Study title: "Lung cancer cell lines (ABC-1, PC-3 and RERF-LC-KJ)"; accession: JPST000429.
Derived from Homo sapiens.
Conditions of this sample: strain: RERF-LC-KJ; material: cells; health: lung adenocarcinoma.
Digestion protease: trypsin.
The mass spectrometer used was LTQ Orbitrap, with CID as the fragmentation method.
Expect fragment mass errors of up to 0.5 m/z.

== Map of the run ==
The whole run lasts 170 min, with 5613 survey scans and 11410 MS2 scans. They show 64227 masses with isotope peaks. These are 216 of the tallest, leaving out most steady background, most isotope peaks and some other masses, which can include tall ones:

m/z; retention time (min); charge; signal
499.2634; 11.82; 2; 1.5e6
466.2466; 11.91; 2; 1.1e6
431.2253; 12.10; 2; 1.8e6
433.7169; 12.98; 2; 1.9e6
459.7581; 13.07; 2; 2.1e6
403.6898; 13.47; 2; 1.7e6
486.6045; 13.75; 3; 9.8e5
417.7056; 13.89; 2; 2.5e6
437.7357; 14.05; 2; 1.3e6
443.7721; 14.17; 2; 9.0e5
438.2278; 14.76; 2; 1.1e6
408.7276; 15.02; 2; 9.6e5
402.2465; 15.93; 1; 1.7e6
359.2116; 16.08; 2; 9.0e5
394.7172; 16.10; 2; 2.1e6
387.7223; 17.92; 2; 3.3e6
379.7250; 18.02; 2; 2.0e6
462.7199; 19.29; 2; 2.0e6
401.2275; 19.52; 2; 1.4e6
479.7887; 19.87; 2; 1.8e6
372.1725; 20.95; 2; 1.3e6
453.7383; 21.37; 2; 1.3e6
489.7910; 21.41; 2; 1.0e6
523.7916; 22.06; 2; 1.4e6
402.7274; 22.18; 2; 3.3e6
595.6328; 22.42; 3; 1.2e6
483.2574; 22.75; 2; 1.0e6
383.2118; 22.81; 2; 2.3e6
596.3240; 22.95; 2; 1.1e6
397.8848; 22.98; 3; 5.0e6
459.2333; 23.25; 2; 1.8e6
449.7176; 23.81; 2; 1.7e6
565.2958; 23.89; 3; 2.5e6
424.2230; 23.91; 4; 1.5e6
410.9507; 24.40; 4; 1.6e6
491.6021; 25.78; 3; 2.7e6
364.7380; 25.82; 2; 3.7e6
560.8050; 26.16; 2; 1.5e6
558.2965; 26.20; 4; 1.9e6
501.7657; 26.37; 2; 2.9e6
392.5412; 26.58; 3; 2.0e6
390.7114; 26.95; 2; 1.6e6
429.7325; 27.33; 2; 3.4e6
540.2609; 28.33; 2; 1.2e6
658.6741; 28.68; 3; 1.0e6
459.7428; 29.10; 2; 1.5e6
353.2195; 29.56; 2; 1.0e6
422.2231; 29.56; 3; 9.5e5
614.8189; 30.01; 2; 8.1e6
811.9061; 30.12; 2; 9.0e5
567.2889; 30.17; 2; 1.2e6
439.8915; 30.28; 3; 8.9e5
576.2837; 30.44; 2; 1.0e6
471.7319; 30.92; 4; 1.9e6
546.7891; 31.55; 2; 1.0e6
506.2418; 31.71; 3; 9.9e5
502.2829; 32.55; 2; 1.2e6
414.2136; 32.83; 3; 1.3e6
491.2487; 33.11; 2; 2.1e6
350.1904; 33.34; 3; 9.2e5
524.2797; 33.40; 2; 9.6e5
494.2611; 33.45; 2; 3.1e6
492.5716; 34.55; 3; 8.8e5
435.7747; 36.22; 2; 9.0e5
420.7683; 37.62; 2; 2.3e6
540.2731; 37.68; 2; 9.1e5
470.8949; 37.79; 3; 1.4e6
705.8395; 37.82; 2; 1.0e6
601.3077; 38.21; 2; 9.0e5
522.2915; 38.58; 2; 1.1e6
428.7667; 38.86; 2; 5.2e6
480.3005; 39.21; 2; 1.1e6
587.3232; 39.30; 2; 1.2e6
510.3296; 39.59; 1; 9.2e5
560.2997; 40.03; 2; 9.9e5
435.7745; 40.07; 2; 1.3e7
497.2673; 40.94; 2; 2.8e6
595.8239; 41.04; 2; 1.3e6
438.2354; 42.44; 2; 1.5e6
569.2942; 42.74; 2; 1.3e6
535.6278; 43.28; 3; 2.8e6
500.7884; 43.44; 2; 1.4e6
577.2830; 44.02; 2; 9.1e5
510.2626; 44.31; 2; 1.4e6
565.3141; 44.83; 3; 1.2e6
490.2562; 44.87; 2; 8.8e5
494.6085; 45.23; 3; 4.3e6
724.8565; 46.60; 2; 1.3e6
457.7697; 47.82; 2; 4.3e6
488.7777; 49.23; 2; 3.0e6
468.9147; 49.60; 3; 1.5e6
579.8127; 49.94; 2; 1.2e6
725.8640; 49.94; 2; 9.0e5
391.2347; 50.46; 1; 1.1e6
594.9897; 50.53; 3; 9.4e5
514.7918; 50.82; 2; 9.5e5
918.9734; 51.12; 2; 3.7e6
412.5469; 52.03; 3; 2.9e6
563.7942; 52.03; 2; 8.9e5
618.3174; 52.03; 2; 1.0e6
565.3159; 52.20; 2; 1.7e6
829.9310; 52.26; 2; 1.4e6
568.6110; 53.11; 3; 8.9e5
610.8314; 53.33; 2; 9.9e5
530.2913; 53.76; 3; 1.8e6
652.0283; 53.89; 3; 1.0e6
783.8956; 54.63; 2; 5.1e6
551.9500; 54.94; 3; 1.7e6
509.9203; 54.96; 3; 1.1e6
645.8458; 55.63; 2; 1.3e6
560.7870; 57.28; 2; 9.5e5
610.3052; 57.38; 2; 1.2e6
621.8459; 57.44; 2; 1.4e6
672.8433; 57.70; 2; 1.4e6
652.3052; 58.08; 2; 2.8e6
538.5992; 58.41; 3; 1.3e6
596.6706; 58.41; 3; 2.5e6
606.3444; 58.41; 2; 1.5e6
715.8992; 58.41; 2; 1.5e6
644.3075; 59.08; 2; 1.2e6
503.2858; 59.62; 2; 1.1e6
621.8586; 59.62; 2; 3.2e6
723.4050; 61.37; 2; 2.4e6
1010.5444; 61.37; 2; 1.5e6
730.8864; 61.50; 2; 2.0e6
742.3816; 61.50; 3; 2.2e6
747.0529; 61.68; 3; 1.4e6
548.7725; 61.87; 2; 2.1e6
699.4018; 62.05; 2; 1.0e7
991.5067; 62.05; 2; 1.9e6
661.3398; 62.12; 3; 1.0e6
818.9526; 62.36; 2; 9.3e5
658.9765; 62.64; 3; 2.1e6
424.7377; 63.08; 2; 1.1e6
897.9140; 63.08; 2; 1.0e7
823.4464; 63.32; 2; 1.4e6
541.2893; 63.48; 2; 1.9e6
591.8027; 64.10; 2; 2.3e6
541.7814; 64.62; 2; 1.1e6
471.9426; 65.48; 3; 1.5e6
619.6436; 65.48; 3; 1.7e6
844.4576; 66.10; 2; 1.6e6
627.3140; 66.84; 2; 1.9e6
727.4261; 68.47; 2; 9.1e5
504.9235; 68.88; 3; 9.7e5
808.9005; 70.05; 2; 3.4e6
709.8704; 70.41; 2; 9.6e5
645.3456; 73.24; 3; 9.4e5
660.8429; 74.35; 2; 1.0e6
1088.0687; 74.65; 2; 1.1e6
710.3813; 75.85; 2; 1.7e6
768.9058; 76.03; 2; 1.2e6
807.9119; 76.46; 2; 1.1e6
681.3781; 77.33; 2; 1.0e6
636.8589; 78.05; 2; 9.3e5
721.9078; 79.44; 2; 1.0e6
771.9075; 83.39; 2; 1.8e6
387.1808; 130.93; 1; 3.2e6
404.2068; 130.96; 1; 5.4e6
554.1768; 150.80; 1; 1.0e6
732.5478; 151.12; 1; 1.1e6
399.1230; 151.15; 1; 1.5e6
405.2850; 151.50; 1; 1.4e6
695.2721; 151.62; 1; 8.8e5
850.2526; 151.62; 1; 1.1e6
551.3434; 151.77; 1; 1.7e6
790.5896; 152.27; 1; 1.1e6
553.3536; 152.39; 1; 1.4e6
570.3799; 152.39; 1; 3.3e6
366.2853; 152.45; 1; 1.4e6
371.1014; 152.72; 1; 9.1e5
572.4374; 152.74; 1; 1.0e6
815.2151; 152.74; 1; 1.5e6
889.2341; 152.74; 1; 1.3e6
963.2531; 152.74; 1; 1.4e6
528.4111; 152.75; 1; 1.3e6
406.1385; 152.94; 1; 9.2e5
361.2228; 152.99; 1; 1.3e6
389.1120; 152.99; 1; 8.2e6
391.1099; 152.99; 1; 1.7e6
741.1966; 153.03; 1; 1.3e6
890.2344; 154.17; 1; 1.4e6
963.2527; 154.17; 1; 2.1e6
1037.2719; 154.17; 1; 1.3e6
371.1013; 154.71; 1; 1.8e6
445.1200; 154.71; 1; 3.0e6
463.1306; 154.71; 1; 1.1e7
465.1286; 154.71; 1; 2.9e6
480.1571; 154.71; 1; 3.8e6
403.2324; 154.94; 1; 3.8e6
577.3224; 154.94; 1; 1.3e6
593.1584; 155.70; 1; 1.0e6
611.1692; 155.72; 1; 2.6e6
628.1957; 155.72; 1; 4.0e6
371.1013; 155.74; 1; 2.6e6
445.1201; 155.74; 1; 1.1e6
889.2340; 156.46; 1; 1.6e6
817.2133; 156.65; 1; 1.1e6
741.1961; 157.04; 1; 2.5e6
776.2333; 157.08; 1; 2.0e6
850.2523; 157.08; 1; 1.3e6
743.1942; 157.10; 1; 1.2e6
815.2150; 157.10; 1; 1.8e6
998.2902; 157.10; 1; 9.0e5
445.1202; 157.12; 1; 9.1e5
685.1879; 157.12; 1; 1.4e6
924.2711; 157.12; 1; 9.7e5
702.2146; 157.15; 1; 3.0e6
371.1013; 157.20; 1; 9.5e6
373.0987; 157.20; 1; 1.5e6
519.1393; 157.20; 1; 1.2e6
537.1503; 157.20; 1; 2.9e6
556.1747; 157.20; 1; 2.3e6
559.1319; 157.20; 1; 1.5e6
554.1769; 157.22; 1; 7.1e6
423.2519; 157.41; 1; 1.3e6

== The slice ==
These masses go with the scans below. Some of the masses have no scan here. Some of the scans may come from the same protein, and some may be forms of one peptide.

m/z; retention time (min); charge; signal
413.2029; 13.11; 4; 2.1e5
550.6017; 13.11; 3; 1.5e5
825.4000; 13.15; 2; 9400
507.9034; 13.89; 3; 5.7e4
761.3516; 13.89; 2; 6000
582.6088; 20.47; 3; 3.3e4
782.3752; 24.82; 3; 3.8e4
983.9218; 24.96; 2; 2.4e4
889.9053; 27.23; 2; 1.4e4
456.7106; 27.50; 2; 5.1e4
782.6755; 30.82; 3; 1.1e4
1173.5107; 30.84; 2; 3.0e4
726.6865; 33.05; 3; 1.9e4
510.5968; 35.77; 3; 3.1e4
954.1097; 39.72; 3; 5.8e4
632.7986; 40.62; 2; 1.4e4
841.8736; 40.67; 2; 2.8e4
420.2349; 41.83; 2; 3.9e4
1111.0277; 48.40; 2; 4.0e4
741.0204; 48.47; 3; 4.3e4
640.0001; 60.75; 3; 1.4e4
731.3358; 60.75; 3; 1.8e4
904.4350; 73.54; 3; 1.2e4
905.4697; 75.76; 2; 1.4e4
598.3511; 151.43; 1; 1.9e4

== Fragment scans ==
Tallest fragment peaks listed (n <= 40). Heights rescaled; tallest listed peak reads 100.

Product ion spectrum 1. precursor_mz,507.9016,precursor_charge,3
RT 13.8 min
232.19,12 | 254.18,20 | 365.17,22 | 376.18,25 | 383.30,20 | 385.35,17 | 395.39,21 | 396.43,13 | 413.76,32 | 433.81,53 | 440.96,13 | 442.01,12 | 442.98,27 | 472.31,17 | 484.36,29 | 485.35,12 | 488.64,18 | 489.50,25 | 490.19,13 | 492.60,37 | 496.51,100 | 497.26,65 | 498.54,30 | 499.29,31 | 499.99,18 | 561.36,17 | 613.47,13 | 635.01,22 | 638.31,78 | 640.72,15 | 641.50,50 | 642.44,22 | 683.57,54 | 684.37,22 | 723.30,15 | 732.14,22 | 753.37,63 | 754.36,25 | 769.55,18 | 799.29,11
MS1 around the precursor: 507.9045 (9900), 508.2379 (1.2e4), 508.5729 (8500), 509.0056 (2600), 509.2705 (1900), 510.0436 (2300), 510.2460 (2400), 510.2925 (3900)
Peptide candidates: {"RPEEEKDENYGR": "almost certain"}
From: Sciellin (SCEL, O95171)
Peak annotations:
232.19 → y2
254.18 → b2
383.30 → b3
385.35 → b6^2
395.39 → y3
433.81 → b7-H2O^2
442.98 → b7^2
484.36 → a4
635.01 → y10^2
638.31 → y5
683.57 → y11^2
753.37 → y6
754.36 → y6 iso1
769.55 → b6

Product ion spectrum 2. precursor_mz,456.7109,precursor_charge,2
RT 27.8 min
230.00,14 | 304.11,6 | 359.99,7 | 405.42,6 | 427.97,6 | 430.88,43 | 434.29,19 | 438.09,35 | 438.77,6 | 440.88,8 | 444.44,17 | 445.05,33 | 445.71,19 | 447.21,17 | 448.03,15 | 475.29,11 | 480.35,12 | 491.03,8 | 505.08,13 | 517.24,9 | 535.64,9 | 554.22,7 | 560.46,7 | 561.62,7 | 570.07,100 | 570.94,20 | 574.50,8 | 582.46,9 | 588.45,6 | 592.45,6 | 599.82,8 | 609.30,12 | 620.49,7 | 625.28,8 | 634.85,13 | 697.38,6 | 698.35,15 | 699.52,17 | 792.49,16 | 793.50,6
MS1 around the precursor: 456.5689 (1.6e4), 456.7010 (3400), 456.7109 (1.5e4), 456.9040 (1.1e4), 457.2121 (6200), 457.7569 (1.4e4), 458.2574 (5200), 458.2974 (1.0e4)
Peptide candidates: {"C[+71.0371]EESFVK": "highly likely"}
From: Complement decay-accelerating factor (CD55, P08174) (or a close relative)
Peak annotations:
304.11 → b2
480.35 → y4
609.30 → y5

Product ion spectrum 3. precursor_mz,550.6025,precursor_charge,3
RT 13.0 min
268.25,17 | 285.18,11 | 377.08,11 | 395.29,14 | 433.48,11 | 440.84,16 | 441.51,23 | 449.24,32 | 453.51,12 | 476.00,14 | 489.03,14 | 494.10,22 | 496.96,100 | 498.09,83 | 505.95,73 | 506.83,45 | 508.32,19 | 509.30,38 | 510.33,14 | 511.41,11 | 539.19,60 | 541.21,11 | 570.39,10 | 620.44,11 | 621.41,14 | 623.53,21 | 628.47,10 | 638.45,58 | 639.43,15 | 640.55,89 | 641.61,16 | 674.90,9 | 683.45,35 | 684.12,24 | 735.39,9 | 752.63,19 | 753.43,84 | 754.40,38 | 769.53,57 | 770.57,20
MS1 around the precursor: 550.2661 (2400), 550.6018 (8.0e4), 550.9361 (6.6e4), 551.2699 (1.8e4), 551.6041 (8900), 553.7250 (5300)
Against scan 1, the neutral mass is about 128.10 Da heavier. Shared peaks include that scan's y3, y5, y6 and y11^2. Moved by the same mass, divided by the ion's charge: scan 1's b6^2 to 449.24 (b7^2 here).
Peptide candidates: {"KRPEEEKDENYGR": "almost certain"}
From: Sciellin (SCEL, O95171)
Peak annotations:
268.25 → b2-NH3
395.29 → y3
441.51 → y7^2
449.24 → b7^2
505.95 → y8^2
508.32 → y12^3
509.30 → y4
510.33 → y4 iso1
570.39 → y9^2
620.44 → y5-H2O
621.41 → y5-NH3
628.47 → b10^2
638.45 → y5
639.43 → y5 iso1
640.55 → b5
641.61 → b5 iso1
683.45 → y11^2
753.43 → y6
754.40 → y6 iso1
769.53 → b6
770.57 → b6 iso1

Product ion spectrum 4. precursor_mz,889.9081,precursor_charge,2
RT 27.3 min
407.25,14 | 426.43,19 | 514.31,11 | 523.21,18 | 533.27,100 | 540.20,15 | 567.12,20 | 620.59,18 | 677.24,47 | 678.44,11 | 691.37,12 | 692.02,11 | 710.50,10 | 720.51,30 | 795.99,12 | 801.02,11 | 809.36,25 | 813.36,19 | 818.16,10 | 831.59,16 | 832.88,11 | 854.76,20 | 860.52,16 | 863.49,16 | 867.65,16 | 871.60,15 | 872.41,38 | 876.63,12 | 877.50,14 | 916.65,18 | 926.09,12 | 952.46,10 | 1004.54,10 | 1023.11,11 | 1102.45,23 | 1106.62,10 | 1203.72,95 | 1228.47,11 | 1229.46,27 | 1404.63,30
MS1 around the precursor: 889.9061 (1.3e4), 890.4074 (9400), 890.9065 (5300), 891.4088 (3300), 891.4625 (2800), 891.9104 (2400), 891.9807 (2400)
Peptide candidates: {"TSSVSNPQDSVGSPC[+71.0371]SR": "highly likely"}
From: Paxillin (PXN, P49023)
Peak annotations:
533.27 → y4
677.24 → y6
795.99 → y15^2
863.49 → y8
916.65 → b9
1102.45 → b11
1106.62 → y10
1203.72 → y11
1228.47 → b13-H2O
1229.46 → b13-NH3
1404.63 → y13

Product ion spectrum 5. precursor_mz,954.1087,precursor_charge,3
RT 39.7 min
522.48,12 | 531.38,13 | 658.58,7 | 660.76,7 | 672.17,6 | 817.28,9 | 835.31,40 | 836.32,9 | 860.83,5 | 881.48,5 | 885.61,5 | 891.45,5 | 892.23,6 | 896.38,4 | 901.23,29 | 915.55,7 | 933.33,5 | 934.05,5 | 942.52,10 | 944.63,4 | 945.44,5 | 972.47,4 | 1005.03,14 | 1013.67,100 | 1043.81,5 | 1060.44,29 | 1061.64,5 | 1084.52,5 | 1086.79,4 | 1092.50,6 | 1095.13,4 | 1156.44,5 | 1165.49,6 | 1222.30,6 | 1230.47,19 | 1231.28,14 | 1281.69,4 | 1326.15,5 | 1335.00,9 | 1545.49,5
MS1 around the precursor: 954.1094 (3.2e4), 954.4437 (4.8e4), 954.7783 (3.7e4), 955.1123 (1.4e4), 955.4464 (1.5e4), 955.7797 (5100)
Peptide candidates: {"VTEAPC[+71.0371]YPGAPSTEASGQTGPQEPTSAR": "highly likely"}
From: Alpha-taxilin (TXLNA, P40222)
Peak annotations:
522.48 → y10^2
531.38 → y5
658.58 → y13^2
672.17 → b6
817.28 → b7-H2O or b16^2
835.31 → b7
836.32 → b7 iso1
885.61 → y8
901.23 → y18^2
942.52 → y9
1013.67 → y21^2
1060.44 → b10
1095.13 → y22^2
1165.49 → b23^2
1230.47 → y24^2
1335.00 → b27-H2O^2 or b27-NH3^2

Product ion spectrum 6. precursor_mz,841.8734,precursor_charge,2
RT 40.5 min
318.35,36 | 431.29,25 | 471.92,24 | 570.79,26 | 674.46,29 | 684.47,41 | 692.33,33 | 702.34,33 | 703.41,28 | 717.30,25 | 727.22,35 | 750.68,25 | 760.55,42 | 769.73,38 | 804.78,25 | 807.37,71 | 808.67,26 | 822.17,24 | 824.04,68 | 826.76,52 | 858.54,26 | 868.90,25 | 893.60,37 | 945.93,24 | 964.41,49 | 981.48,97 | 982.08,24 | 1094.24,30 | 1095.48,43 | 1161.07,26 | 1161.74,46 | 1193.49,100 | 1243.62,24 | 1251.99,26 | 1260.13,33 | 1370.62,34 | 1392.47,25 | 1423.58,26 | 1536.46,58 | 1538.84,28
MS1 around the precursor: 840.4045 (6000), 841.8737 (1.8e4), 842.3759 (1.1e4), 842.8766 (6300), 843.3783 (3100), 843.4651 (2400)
Peptide candidates: {"SGSEEVLC[+71.0371]DSC[+71.0371]IGNK": "highly likely"}
From: Tripartite motif-containing protein 29 (TRIM29, Q14134)
Peak annotations:
318.35 → y3
431.29 → y4
674.46 → y6-H2O or a7
692.33 → y6
702.34 → b7
717.30 → y12-H2O^2
769.73 → y13^2
807.37 → y7
858.54 → b8-H2O
981.48 → y8
1094.24 → y9
1193.49 → y10
1536.46 → b14
1538.84 → y13

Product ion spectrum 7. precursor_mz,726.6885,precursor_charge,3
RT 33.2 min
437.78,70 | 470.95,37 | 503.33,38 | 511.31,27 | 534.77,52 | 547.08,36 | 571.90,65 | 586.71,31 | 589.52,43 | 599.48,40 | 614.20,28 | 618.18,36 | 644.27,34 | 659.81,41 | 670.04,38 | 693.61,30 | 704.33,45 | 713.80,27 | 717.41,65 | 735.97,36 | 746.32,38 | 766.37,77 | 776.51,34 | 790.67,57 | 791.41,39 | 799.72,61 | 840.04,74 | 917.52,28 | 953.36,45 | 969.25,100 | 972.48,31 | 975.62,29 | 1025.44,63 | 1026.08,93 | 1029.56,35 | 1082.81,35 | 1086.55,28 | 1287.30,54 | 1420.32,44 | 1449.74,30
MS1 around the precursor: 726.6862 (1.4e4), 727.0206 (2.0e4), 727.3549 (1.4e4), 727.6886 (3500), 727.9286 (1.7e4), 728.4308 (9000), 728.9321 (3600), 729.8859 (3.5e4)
Peptide candidates: {"KLEEVLSTEGAEEN[Deamidated]GNSDKK": "more likely than not", "KLEEVLSTEGAEENGN[Deamidated]SDKK": "less likely"}
From: Protein phosphatase 1G (PPM1G, O15355)
Peak annotations for the leading candidate:
511.31 → y9^2
547.08 → y10^2
599.48 → b5
644.27 → b12^2
790.67 → y15^2
840.04 → y16^2
969.25 → y18^2
1025.44 → y19^2
1029.56 → b9
1086.55 → b10
1449.74 → y14-NH3

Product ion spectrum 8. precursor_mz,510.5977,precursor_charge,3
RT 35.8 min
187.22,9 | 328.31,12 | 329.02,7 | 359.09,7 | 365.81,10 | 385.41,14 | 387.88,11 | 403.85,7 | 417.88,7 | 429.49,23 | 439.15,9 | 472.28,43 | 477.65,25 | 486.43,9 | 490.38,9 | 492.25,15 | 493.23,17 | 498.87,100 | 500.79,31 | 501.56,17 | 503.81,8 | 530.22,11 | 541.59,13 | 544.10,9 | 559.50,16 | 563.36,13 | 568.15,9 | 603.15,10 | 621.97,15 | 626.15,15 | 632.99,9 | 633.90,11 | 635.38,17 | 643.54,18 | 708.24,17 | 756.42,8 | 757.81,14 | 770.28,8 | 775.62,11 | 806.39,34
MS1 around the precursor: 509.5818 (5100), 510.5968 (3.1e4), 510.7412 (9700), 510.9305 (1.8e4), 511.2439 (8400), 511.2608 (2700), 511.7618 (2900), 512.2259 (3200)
Peptide candidates: {"LMHSSSLTNSSIPR": "highly likely"}
From: 3',5'-cyclic-AMP phosphodiesterase 4D (PDE4D, Q08499)
Peak annotations:
385.41 → y3
387.88 → y7^2
429.49 → b8^2 or y12^3
472.28 → y4
486.43 → b9^2
530.22 → b10^2
559.50 → y5
643.54 → y12^2 or b6
756.42 → b7

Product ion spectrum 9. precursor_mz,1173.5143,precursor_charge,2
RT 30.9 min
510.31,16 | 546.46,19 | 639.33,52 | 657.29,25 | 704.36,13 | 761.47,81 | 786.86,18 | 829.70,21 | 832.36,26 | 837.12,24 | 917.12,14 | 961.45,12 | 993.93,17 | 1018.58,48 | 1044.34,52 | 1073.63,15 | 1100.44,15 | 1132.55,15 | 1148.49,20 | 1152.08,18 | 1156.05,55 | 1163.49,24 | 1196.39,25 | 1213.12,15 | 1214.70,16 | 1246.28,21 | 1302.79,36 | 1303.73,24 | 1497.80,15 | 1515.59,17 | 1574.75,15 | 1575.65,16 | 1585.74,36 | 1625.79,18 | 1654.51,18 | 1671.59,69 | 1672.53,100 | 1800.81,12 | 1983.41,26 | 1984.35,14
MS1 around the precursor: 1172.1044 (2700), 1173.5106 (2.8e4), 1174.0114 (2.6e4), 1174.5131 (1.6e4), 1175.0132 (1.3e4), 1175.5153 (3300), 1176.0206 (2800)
Peptide candidates: {"SGGGTGEEPGSQGLNGEAGPEDSTR": "almost certain"}
From: Protein phosphatase 1G (PPM1G, O15355)
Peak annotations:
546.46 → b7
657.29 → b8-H2O
704.36 → y6
761.47 → y7
829.70 → b10
832.36 → y8
961.45 → y9
993.93 → y20^2
1018.58 → y10
1044.34 → b12 or y21^2
1132.55 → y11
1214.70 → b14
1302.79 → y13
1303.73 → y13 iso1
1497.80 → b17-NH3
1574.75 → y16
1575.65 → y16 iso1
1585.74 → b18
1625.79 → b19-NH3
1671.59 → y17
1800.81 → y18

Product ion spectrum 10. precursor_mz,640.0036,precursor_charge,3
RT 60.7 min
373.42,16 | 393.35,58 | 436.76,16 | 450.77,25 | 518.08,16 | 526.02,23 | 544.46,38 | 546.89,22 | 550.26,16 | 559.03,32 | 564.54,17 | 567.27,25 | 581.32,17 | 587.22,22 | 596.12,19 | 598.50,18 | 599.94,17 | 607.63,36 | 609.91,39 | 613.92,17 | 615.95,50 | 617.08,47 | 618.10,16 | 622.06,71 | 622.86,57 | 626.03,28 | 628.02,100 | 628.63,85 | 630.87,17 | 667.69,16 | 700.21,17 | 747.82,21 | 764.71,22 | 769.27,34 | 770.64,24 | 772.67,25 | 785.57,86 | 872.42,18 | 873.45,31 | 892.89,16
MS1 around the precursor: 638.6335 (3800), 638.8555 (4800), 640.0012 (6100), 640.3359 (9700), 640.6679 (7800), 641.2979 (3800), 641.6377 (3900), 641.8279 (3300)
Peptide candidates: {"EPVQTLYSQSPALELDK": "highly likely"}
From: Nuclear receptor-binding protein (NRBP1, Q9UHY1)
Peak annotations:
393.35 → y7^2
436.76 → y8^2
450.77 → b8-H2O^2
544.46 → y10^2
567.27 → b10^2
615.95 → b11^2
626.03 → y11^2
772.67 → b14^2
785.57 → y7
872.42 → y8

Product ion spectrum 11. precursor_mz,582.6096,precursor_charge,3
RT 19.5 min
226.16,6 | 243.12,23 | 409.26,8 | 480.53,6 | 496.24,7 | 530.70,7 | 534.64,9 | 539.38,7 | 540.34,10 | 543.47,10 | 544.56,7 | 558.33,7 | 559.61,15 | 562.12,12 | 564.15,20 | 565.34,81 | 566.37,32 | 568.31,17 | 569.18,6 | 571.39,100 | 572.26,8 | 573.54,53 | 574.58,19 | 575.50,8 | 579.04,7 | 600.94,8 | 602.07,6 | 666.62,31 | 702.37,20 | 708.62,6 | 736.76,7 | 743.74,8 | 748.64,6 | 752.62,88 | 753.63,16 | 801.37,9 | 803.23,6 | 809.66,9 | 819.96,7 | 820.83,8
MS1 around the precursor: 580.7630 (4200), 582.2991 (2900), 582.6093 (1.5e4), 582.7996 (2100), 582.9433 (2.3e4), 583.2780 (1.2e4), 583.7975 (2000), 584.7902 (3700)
Peptide candidates: unassigned

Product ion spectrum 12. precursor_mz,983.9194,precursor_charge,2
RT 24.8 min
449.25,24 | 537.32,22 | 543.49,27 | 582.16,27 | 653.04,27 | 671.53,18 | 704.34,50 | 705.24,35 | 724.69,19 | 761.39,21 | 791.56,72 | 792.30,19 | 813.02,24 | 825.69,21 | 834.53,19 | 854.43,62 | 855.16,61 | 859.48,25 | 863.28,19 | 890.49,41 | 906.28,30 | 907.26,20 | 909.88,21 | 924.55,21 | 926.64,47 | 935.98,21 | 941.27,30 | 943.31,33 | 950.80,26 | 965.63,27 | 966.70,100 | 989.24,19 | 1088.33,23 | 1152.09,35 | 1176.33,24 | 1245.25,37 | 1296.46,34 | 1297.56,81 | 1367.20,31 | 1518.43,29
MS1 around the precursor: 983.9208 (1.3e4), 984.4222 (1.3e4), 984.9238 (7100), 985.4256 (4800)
Peptide candidates: {"ELGGADGASDSTDSPASC[+71.0371]QK": "highly likely"}
From: Tensin-4 (TNS4, Q8IZW8)
Peak annotations:
449.25 → y3
582.16 → b7-H2O
704.34 → y6
761.39 → y15-H2O^2
791.56 → y7
834.53 → y17^2
863.28 → y18^2
906.28 → y8
907.26 → y8 iso1
1176.33 → b13
1296.46 → y12
1367.20 → y13
1518.43 → b17

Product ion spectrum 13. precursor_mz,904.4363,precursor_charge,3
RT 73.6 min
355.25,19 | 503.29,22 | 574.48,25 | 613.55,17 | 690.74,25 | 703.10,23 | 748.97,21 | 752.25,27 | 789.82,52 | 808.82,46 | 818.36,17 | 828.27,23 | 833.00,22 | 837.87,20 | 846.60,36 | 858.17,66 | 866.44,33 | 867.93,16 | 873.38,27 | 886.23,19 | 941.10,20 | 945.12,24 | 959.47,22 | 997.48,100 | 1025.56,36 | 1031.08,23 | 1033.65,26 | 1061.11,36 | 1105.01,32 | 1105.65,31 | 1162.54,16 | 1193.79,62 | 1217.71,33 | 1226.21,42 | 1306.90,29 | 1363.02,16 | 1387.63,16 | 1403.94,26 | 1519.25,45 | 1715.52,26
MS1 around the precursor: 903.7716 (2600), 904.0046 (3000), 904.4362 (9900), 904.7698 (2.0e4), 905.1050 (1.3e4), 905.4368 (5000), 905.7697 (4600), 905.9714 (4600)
Peptide candidates: {"HTEVPTGTC[+71.0371]PVDPFEAQWAALENK": "highly likely"}
From: Protein numb homolog (NUMB, P49757)
Peak annotations:
574.48 → y5
858.17 → y15^2
941.10 → b17^2
945.12 → y16^2
997.48 → b9
1105.01 → b20^2
1193.79 → b11
1226.21 → b22^2
1306.90 → y11
1403.94 → y12

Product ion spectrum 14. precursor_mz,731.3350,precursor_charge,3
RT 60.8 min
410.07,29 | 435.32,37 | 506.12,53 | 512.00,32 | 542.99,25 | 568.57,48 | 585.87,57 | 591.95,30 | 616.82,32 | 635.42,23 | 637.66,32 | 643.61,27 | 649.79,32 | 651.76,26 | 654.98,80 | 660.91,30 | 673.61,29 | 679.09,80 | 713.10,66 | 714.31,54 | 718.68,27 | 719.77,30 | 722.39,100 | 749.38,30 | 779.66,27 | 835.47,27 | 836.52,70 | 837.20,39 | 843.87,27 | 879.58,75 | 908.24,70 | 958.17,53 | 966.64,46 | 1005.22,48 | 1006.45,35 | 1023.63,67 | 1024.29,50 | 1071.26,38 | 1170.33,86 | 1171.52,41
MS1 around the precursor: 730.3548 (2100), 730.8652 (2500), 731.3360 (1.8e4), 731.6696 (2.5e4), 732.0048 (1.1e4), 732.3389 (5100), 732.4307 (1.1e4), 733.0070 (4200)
Peptide candidates: {"VLMAQHFDEVWNSEAC[+71.0371]NK": "highly likely"}
From: ATP-dependent DNA helicase Q1 (RECQL, P46063)
Peak annotations:
435.32 → y3
506.12 → y4
585.87 → b10^2
635.42 → y5
660.91 → y16^3
679.09 → b11^2
722.39 → y6
779.66 → b13^2
836.52 → y7
843.87 → b14^2
879.58 → b15^2
966.64 → b16^2
1023.63 → b17^2

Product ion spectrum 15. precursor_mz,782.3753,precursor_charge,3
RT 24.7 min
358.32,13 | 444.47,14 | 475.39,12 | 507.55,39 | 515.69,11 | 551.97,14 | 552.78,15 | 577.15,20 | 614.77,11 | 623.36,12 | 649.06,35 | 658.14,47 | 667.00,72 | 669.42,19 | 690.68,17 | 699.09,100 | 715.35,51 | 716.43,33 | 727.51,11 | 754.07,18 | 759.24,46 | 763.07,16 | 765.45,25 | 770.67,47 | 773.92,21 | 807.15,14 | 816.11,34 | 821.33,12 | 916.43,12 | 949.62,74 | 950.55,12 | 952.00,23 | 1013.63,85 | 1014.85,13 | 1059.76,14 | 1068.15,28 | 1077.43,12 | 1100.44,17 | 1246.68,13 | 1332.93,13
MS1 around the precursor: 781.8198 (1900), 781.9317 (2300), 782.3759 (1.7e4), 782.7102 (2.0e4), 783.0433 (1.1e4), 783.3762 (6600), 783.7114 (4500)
Peptide candidates: {"TPGHQNSVQPGAASPSNPC[+71.0371]PATR": "highly likely"}
From: Tensin-4 (TNS4, Q8IZW8)
Peak annotations:
358.32 → y6^2
444.47 → y4
475.39 → b9^2
507.55 → y9^2
614.77 → b13-H2O^2 or b13-NH3^2
623.36 → b13^2
658.14 → b14-H2O^2
667.00 → b14^2
699.09 → y14^2
715.35 → y6
754.07 → y15-H2O^2
759.24 → b16^2
763.07 → y15^2
807.15 → b17-H2O^2
816.11 → b17^2
821.33 → b8
916.43 → y8
949.62 → b9
950.55 → b9 iso1
1013.63 → y9
1100.44 → y10
1332.93 → b14

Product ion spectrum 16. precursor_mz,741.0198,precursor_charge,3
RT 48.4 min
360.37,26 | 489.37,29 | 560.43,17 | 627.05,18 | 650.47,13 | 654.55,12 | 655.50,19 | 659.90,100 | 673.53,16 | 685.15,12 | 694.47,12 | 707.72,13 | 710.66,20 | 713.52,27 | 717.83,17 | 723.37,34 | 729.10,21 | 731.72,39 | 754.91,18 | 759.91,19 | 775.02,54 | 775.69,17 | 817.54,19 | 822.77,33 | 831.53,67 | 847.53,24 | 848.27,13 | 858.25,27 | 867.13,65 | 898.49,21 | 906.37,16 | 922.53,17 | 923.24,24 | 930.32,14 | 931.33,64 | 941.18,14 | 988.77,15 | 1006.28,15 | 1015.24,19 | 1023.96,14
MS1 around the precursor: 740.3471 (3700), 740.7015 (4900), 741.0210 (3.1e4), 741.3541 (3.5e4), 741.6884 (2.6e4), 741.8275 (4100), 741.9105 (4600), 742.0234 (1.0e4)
Peptide candidates: {"QPTVTSVC[+71.0371]SETSQELAEGQR": "highly likely"}
From: PDZ and LIM domain protein 5 (PDLIM5, Q96HC4)
Peak annotations:
360.37 → y3
489.37 → y4
560.43 → y5
655.50 → y6-H2O
673.53 → y6
710.66 → b13^2
713.52 → b7
754.91 → y13^2
775.02 → b14^2
822.77 → b15-H2O^2
831.53 → b15^2
848.27 → y15^2
858.25 → b16-H2O^2
867.13 → b16^2
898.49 → y16^2
922.53 → b17-H2O^2
931.33 → b17^2
1015.24 → b19-H2O^2
1023.96 → b19^2

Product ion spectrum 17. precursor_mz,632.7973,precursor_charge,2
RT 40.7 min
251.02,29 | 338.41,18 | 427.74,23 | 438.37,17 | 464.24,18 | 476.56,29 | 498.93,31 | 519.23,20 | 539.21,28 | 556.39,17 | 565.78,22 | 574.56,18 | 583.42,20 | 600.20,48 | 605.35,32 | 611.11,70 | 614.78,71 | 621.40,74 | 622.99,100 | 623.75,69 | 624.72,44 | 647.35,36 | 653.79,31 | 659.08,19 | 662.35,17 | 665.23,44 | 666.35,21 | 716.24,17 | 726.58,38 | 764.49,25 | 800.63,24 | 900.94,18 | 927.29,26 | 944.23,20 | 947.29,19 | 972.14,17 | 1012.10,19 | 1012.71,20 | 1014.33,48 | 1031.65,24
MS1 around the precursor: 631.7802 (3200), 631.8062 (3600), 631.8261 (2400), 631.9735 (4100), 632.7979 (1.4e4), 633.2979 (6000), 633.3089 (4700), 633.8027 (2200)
Peptide candidates: {"SYSYVC[+71.0371]GISSK": "highly likely"}
From: GMP synthase [glutamine-hydrolyzing] (GMPS, P49915)
Peak annotations:
251.02 → b2
464.24 → y8^2
600.20 → b5
665.23 → y6
666.35 → y6 iso1
764.49 → y7
927.29 → y8
944.23 → b8
1014.33 → y9

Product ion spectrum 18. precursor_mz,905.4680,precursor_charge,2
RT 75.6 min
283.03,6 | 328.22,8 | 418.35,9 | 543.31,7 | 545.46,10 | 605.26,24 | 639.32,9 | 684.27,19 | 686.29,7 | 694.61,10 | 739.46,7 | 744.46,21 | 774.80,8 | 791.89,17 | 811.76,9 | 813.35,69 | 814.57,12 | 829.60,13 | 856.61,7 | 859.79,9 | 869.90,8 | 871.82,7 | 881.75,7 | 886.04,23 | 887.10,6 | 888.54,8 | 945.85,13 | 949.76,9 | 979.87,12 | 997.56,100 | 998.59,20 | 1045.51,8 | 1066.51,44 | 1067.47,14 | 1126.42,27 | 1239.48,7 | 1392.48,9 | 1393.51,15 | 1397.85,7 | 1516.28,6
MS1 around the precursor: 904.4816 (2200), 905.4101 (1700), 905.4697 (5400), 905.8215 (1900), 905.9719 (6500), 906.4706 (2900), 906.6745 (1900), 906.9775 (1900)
Peptide candidates: {"FFYLLEPGVPAGTC[+71.0371]PK": "highly likely"}
From: Suppressor of tumorigenicity 14 protein (ST14, Q9Y5Y6)
Peak annotations:
418.35 → y3
543.31 → a4
684.27 → b5
744.46 → y7
813.35 → b6
997.56 → y10
998.59 → y10 iso1
1066.51 → b9
1067.47 → b9 iso1
1126.42 → y11
1239.48 → y12
1392.48 → b13

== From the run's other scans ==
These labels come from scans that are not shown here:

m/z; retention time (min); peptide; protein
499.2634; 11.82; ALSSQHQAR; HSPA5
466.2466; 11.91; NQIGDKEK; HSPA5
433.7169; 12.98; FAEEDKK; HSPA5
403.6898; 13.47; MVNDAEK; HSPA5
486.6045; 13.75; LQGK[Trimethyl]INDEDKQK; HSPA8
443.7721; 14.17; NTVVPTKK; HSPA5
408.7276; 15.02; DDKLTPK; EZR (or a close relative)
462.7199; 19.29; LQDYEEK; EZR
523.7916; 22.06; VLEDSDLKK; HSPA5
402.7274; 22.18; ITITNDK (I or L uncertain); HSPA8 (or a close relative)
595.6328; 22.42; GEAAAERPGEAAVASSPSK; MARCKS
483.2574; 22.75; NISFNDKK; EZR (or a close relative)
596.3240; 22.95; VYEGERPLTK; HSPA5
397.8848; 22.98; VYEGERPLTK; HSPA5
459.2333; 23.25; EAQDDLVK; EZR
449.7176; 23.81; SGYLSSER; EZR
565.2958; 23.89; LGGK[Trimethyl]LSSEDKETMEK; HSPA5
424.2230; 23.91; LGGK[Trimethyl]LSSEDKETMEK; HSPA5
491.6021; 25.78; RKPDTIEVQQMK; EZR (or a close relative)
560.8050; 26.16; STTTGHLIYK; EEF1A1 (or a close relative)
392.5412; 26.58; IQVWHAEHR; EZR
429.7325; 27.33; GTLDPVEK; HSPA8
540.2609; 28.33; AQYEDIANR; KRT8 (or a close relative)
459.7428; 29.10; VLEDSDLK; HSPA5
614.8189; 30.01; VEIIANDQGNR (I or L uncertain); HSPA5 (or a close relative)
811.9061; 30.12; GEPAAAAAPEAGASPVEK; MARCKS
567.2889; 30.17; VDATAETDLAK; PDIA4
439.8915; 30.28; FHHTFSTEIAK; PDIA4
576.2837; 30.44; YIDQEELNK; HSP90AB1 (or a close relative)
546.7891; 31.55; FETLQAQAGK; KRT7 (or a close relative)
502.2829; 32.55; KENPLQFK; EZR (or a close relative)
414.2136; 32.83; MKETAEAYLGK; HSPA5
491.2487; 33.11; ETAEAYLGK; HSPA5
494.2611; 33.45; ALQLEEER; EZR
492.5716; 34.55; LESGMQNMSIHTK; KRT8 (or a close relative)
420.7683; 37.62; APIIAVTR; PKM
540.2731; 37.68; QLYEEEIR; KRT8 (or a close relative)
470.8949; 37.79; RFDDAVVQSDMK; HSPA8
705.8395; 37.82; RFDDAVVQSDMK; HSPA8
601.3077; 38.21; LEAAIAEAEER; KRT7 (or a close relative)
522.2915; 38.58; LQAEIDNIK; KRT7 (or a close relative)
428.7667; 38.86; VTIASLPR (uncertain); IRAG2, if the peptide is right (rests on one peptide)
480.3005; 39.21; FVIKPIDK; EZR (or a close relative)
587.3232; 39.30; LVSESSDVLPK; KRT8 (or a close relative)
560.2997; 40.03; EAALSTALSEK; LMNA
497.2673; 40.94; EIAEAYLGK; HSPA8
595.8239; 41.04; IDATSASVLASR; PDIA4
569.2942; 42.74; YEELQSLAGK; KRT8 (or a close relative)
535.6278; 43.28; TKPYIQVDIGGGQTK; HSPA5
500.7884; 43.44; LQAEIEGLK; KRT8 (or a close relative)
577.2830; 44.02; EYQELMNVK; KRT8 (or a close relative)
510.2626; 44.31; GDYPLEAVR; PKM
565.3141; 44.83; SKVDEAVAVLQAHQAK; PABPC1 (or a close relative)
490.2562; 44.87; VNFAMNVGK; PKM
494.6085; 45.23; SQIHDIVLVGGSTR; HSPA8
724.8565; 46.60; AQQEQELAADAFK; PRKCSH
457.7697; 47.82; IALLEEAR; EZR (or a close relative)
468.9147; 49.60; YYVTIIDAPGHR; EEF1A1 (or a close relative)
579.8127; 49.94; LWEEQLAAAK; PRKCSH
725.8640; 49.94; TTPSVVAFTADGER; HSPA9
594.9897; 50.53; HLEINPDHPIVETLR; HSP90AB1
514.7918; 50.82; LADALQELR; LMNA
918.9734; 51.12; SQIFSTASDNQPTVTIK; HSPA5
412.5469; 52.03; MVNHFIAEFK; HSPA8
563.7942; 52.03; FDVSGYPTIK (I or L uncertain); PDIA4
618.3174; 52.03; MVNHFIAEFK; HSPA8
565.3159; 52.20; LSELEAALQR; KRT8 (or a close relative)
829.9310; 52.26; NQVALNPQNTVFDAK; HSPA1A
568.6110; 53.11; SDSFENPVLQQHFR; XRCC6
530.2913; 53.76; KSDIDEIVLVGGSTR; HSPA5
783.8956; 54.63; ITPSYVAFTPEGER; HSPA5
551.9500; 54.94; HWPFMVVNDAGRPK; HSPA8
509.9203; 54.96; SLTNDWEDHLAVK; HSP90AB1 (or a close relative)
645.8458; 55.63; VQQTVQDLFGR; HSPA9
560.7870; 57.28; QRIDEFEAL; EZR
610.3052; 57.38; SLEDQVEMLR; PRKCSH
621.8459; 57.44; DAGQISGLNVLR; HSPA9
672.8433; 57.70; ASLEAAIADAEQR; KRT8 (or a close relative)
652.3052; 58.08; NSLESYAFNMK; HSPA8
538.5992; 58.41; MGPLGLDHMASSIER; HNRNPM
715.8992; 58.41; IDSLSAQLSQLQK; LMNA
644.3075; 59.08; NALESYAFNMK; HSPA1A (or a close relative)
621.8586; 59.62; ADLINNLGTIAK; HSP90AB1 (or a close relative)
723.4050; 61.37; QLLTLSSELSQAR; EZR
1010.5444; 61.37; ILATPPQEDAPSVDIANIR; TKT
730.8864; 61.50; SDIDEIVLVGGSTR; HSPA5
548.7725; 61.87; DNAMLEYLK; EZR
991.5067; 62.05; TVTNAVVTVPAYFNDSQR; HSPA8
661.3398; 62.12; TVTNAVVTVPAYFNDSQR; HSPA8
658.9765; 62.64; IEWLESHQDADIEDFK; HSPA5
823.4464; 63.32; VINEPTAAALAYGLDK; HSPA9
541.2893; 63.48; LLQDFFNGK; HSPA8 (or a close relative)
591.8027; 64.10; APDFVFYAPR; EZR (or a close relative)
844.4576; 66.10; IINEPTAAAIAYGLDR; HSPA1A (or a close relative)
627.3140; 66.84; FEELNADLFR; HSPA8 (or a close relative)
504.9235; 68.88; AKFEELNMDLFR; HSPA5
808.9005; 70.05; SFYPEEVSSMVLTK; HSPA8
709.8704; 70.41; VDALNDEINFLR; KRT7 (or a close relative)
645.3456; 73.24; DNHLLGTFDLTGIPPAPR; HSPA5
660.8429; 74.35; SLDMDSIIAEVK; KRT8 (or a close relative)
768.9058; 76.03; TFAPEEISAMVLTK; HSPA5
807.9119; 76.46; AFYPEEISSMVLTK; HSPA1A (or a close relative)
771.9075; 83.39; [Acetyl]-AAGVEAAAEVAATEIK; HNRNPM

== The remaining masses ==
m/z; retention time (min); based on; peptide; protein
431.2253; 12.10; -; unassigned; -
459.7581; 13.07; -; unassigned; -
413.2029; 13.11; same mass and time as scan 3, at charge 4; KRPEEEKDENYGR; SCEL
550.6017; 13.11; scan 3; KRPEEEKDENYGR; SCEL
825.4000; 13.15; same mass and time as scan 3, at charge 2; KRPEEEKDENYGR; SCEL
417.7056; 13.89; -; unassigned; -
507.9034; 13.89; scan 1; RPEEEKDENYGR; SCEL
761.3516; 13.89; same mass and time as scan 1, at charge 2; RPEEEKDENYGR; SCEL
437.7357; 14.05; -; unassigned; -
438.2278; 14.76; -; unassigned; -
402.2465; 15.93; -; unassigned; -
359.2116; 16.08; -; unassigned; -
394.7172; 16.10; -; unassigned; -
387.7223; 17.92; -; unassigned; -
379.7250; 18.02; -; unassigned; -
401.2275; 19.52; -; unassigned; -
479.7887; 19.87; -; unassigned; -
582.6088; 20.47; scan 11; unassigned; -
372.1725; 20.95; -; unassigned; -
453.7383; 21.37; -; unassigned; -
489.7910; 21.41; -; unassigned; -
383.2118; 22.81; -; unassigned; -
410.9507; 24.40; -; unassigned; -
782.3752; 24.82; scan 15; TPGHQNSVQPGAASPSNPC[+71.0371]PATR; TNS4
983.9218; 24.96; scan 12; ELGGADGASDSTDSPASC[+71.0371]QK; TNS4
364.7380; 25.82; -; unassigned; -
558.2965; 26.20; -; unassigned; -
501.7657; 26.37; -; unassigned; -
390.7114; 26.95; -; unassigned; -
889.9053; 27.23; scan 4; TSSVSNPQDSVGSPC[+71.0371]SR; PXN
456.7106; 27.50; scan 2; C[+71.0371]EESFVK; CD55 (or a close relative)
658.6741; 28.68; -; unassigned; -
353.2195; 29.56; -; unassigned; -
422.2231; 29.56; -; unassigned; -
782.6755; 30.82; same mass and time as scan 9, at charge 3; SGGGTGEEPGSQGLNGEAGPEDSTR; PPM1G
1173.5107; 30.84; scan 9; SGGGTGEEPGSQGLNGEAGPEDSTR; PPM1G
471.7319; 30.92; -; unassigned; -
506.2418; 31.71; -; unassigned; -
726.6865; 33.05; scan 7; KLEEVLSTEGAEEN[Deamidated]GNSDKK (site uncertain); PPM1G
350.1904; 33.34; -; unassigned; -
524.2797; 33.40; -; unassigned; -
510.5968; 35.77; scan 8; LMHSSSLTNSSIPR; PDE4D
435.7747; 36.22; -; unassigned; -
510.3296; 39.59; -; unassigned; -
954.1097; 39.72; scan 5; VTEAPC[+71.0371]YPGAPSTEASGQTGPQEPTSAR; TXLNA
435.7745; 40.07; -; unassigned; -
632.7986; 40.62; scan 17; SYSYVC[+71.0371]GISSK; GMPS
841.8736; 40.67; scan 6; SGSEEVLC[+71.0371]DSC[+71.0371]IGNK; TRIM29
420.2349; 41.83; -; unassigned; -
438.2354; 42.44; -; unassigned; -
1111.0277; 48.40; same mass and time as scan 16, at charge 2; QPTVTSVC[+71.0371]SETSQELAEGQR; PDLIM5
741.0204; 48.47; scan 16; QPTVTSVC[+71.0371]SETSQELAEGQR; PDLIM5
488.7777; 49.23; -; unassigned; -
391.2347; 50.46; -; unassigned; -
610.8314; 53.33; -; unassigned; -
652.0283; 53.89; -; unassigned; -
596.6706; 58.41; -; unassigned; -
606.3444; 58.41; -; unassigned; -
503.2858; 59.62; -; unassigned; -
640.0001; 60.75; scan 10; EPVQTLYSQSPALELDK; NRBP1
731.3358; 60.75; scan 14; VLMAQHFDEVWNSEAC[+71.0371]NK; RECQL
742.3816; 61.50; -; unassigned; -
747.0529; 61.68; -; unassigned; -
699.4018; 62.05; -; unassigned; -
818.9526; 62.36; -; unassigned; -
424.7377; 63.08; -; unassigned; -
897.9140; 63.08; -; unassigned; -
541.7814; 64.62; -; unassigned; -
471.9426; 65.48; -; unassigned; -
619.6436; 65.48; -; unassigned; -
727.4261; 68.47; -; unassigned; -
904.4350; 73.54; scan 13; HTEVPTGTC[+71.0371]PVDPFEAQWAALENK; NUMB
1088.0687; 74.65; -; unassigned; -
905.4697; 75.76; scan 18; FFYLLEPGVPAGTC[+71.0371]PK; ST14
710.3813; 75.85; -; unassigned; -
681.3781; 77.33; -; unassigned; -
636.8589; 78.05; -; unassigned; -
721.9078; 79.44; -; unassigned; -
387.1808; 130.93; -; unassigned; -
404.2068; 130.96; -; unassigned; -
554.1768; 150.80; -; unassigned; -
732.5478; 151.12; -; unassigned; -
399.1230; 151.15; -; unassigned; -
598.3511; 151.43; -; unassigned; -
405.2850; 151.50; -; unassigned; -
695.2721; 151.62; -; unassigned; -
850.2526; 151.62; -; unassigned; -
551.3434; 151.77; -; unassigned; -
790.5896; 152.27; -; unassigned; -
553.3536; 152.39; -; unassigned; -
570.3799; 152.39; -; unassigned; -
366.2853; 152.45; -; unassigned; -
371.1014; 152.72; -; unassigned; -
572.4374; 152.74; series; probably an ethoxylated polymer, in a series with steps of C2H4O; -
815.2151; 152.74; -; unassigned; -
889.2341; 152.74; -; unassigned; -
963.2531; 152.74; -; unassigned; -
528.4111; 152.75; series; probably an ethoxylated polymer, in a series with steps of C2H4O; -
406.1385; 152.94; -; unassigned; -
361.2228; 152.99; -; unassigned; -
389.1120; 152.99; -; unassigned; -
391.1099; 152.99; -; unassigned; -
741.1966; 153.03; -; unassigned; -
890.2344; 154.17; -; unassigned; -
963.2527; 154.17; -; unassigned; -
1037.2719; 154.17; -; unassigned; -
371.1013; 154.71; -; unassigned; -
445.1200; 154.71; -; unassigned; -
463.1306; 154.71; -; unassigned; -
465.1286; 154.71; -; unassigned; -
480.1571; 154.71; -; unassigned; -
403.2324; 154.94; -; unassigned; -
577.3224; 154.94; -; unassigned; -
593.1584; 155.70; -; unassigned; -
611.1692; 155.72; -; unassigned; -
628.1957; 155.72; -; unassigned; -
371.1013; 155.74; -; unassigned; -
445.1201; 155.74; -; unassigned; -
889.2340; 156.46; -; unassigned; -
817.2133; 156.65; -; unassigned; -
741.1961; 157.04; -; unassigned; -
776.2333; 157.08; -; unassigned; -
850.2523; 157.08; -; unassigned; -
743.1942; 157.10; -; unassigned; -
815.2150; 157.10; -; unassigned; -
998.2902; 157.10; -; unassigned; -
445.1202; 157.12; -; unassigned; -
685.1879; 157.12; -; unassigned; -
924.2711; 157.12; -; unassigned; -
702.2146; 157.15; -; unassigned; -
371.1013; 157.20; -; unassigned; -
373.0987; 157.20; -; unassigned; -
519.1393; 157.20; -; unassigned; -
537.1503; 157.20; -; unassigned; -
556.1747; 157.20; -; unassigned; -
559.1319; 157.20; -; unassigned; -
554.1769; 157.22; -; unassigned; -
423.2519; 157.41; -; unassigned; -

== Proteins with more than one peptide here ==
- Scans 1 and 3: 2 peptides of Sciellin (SCEL, O95171). These scans cover residues 48-60 of its 688 residues.
- Scans 7 and 9: 2 peptides of Protein phosphatase 1G (PPM1G, O15355). These scans cover residues 173-197 and 521-540 of its 546 residues.
- Scans 12 and 15: 2 peptides of Tensin-4 (TNS4, Q8IZW8). These scans cover residues 391-413 and 558-577 of its 715 residues.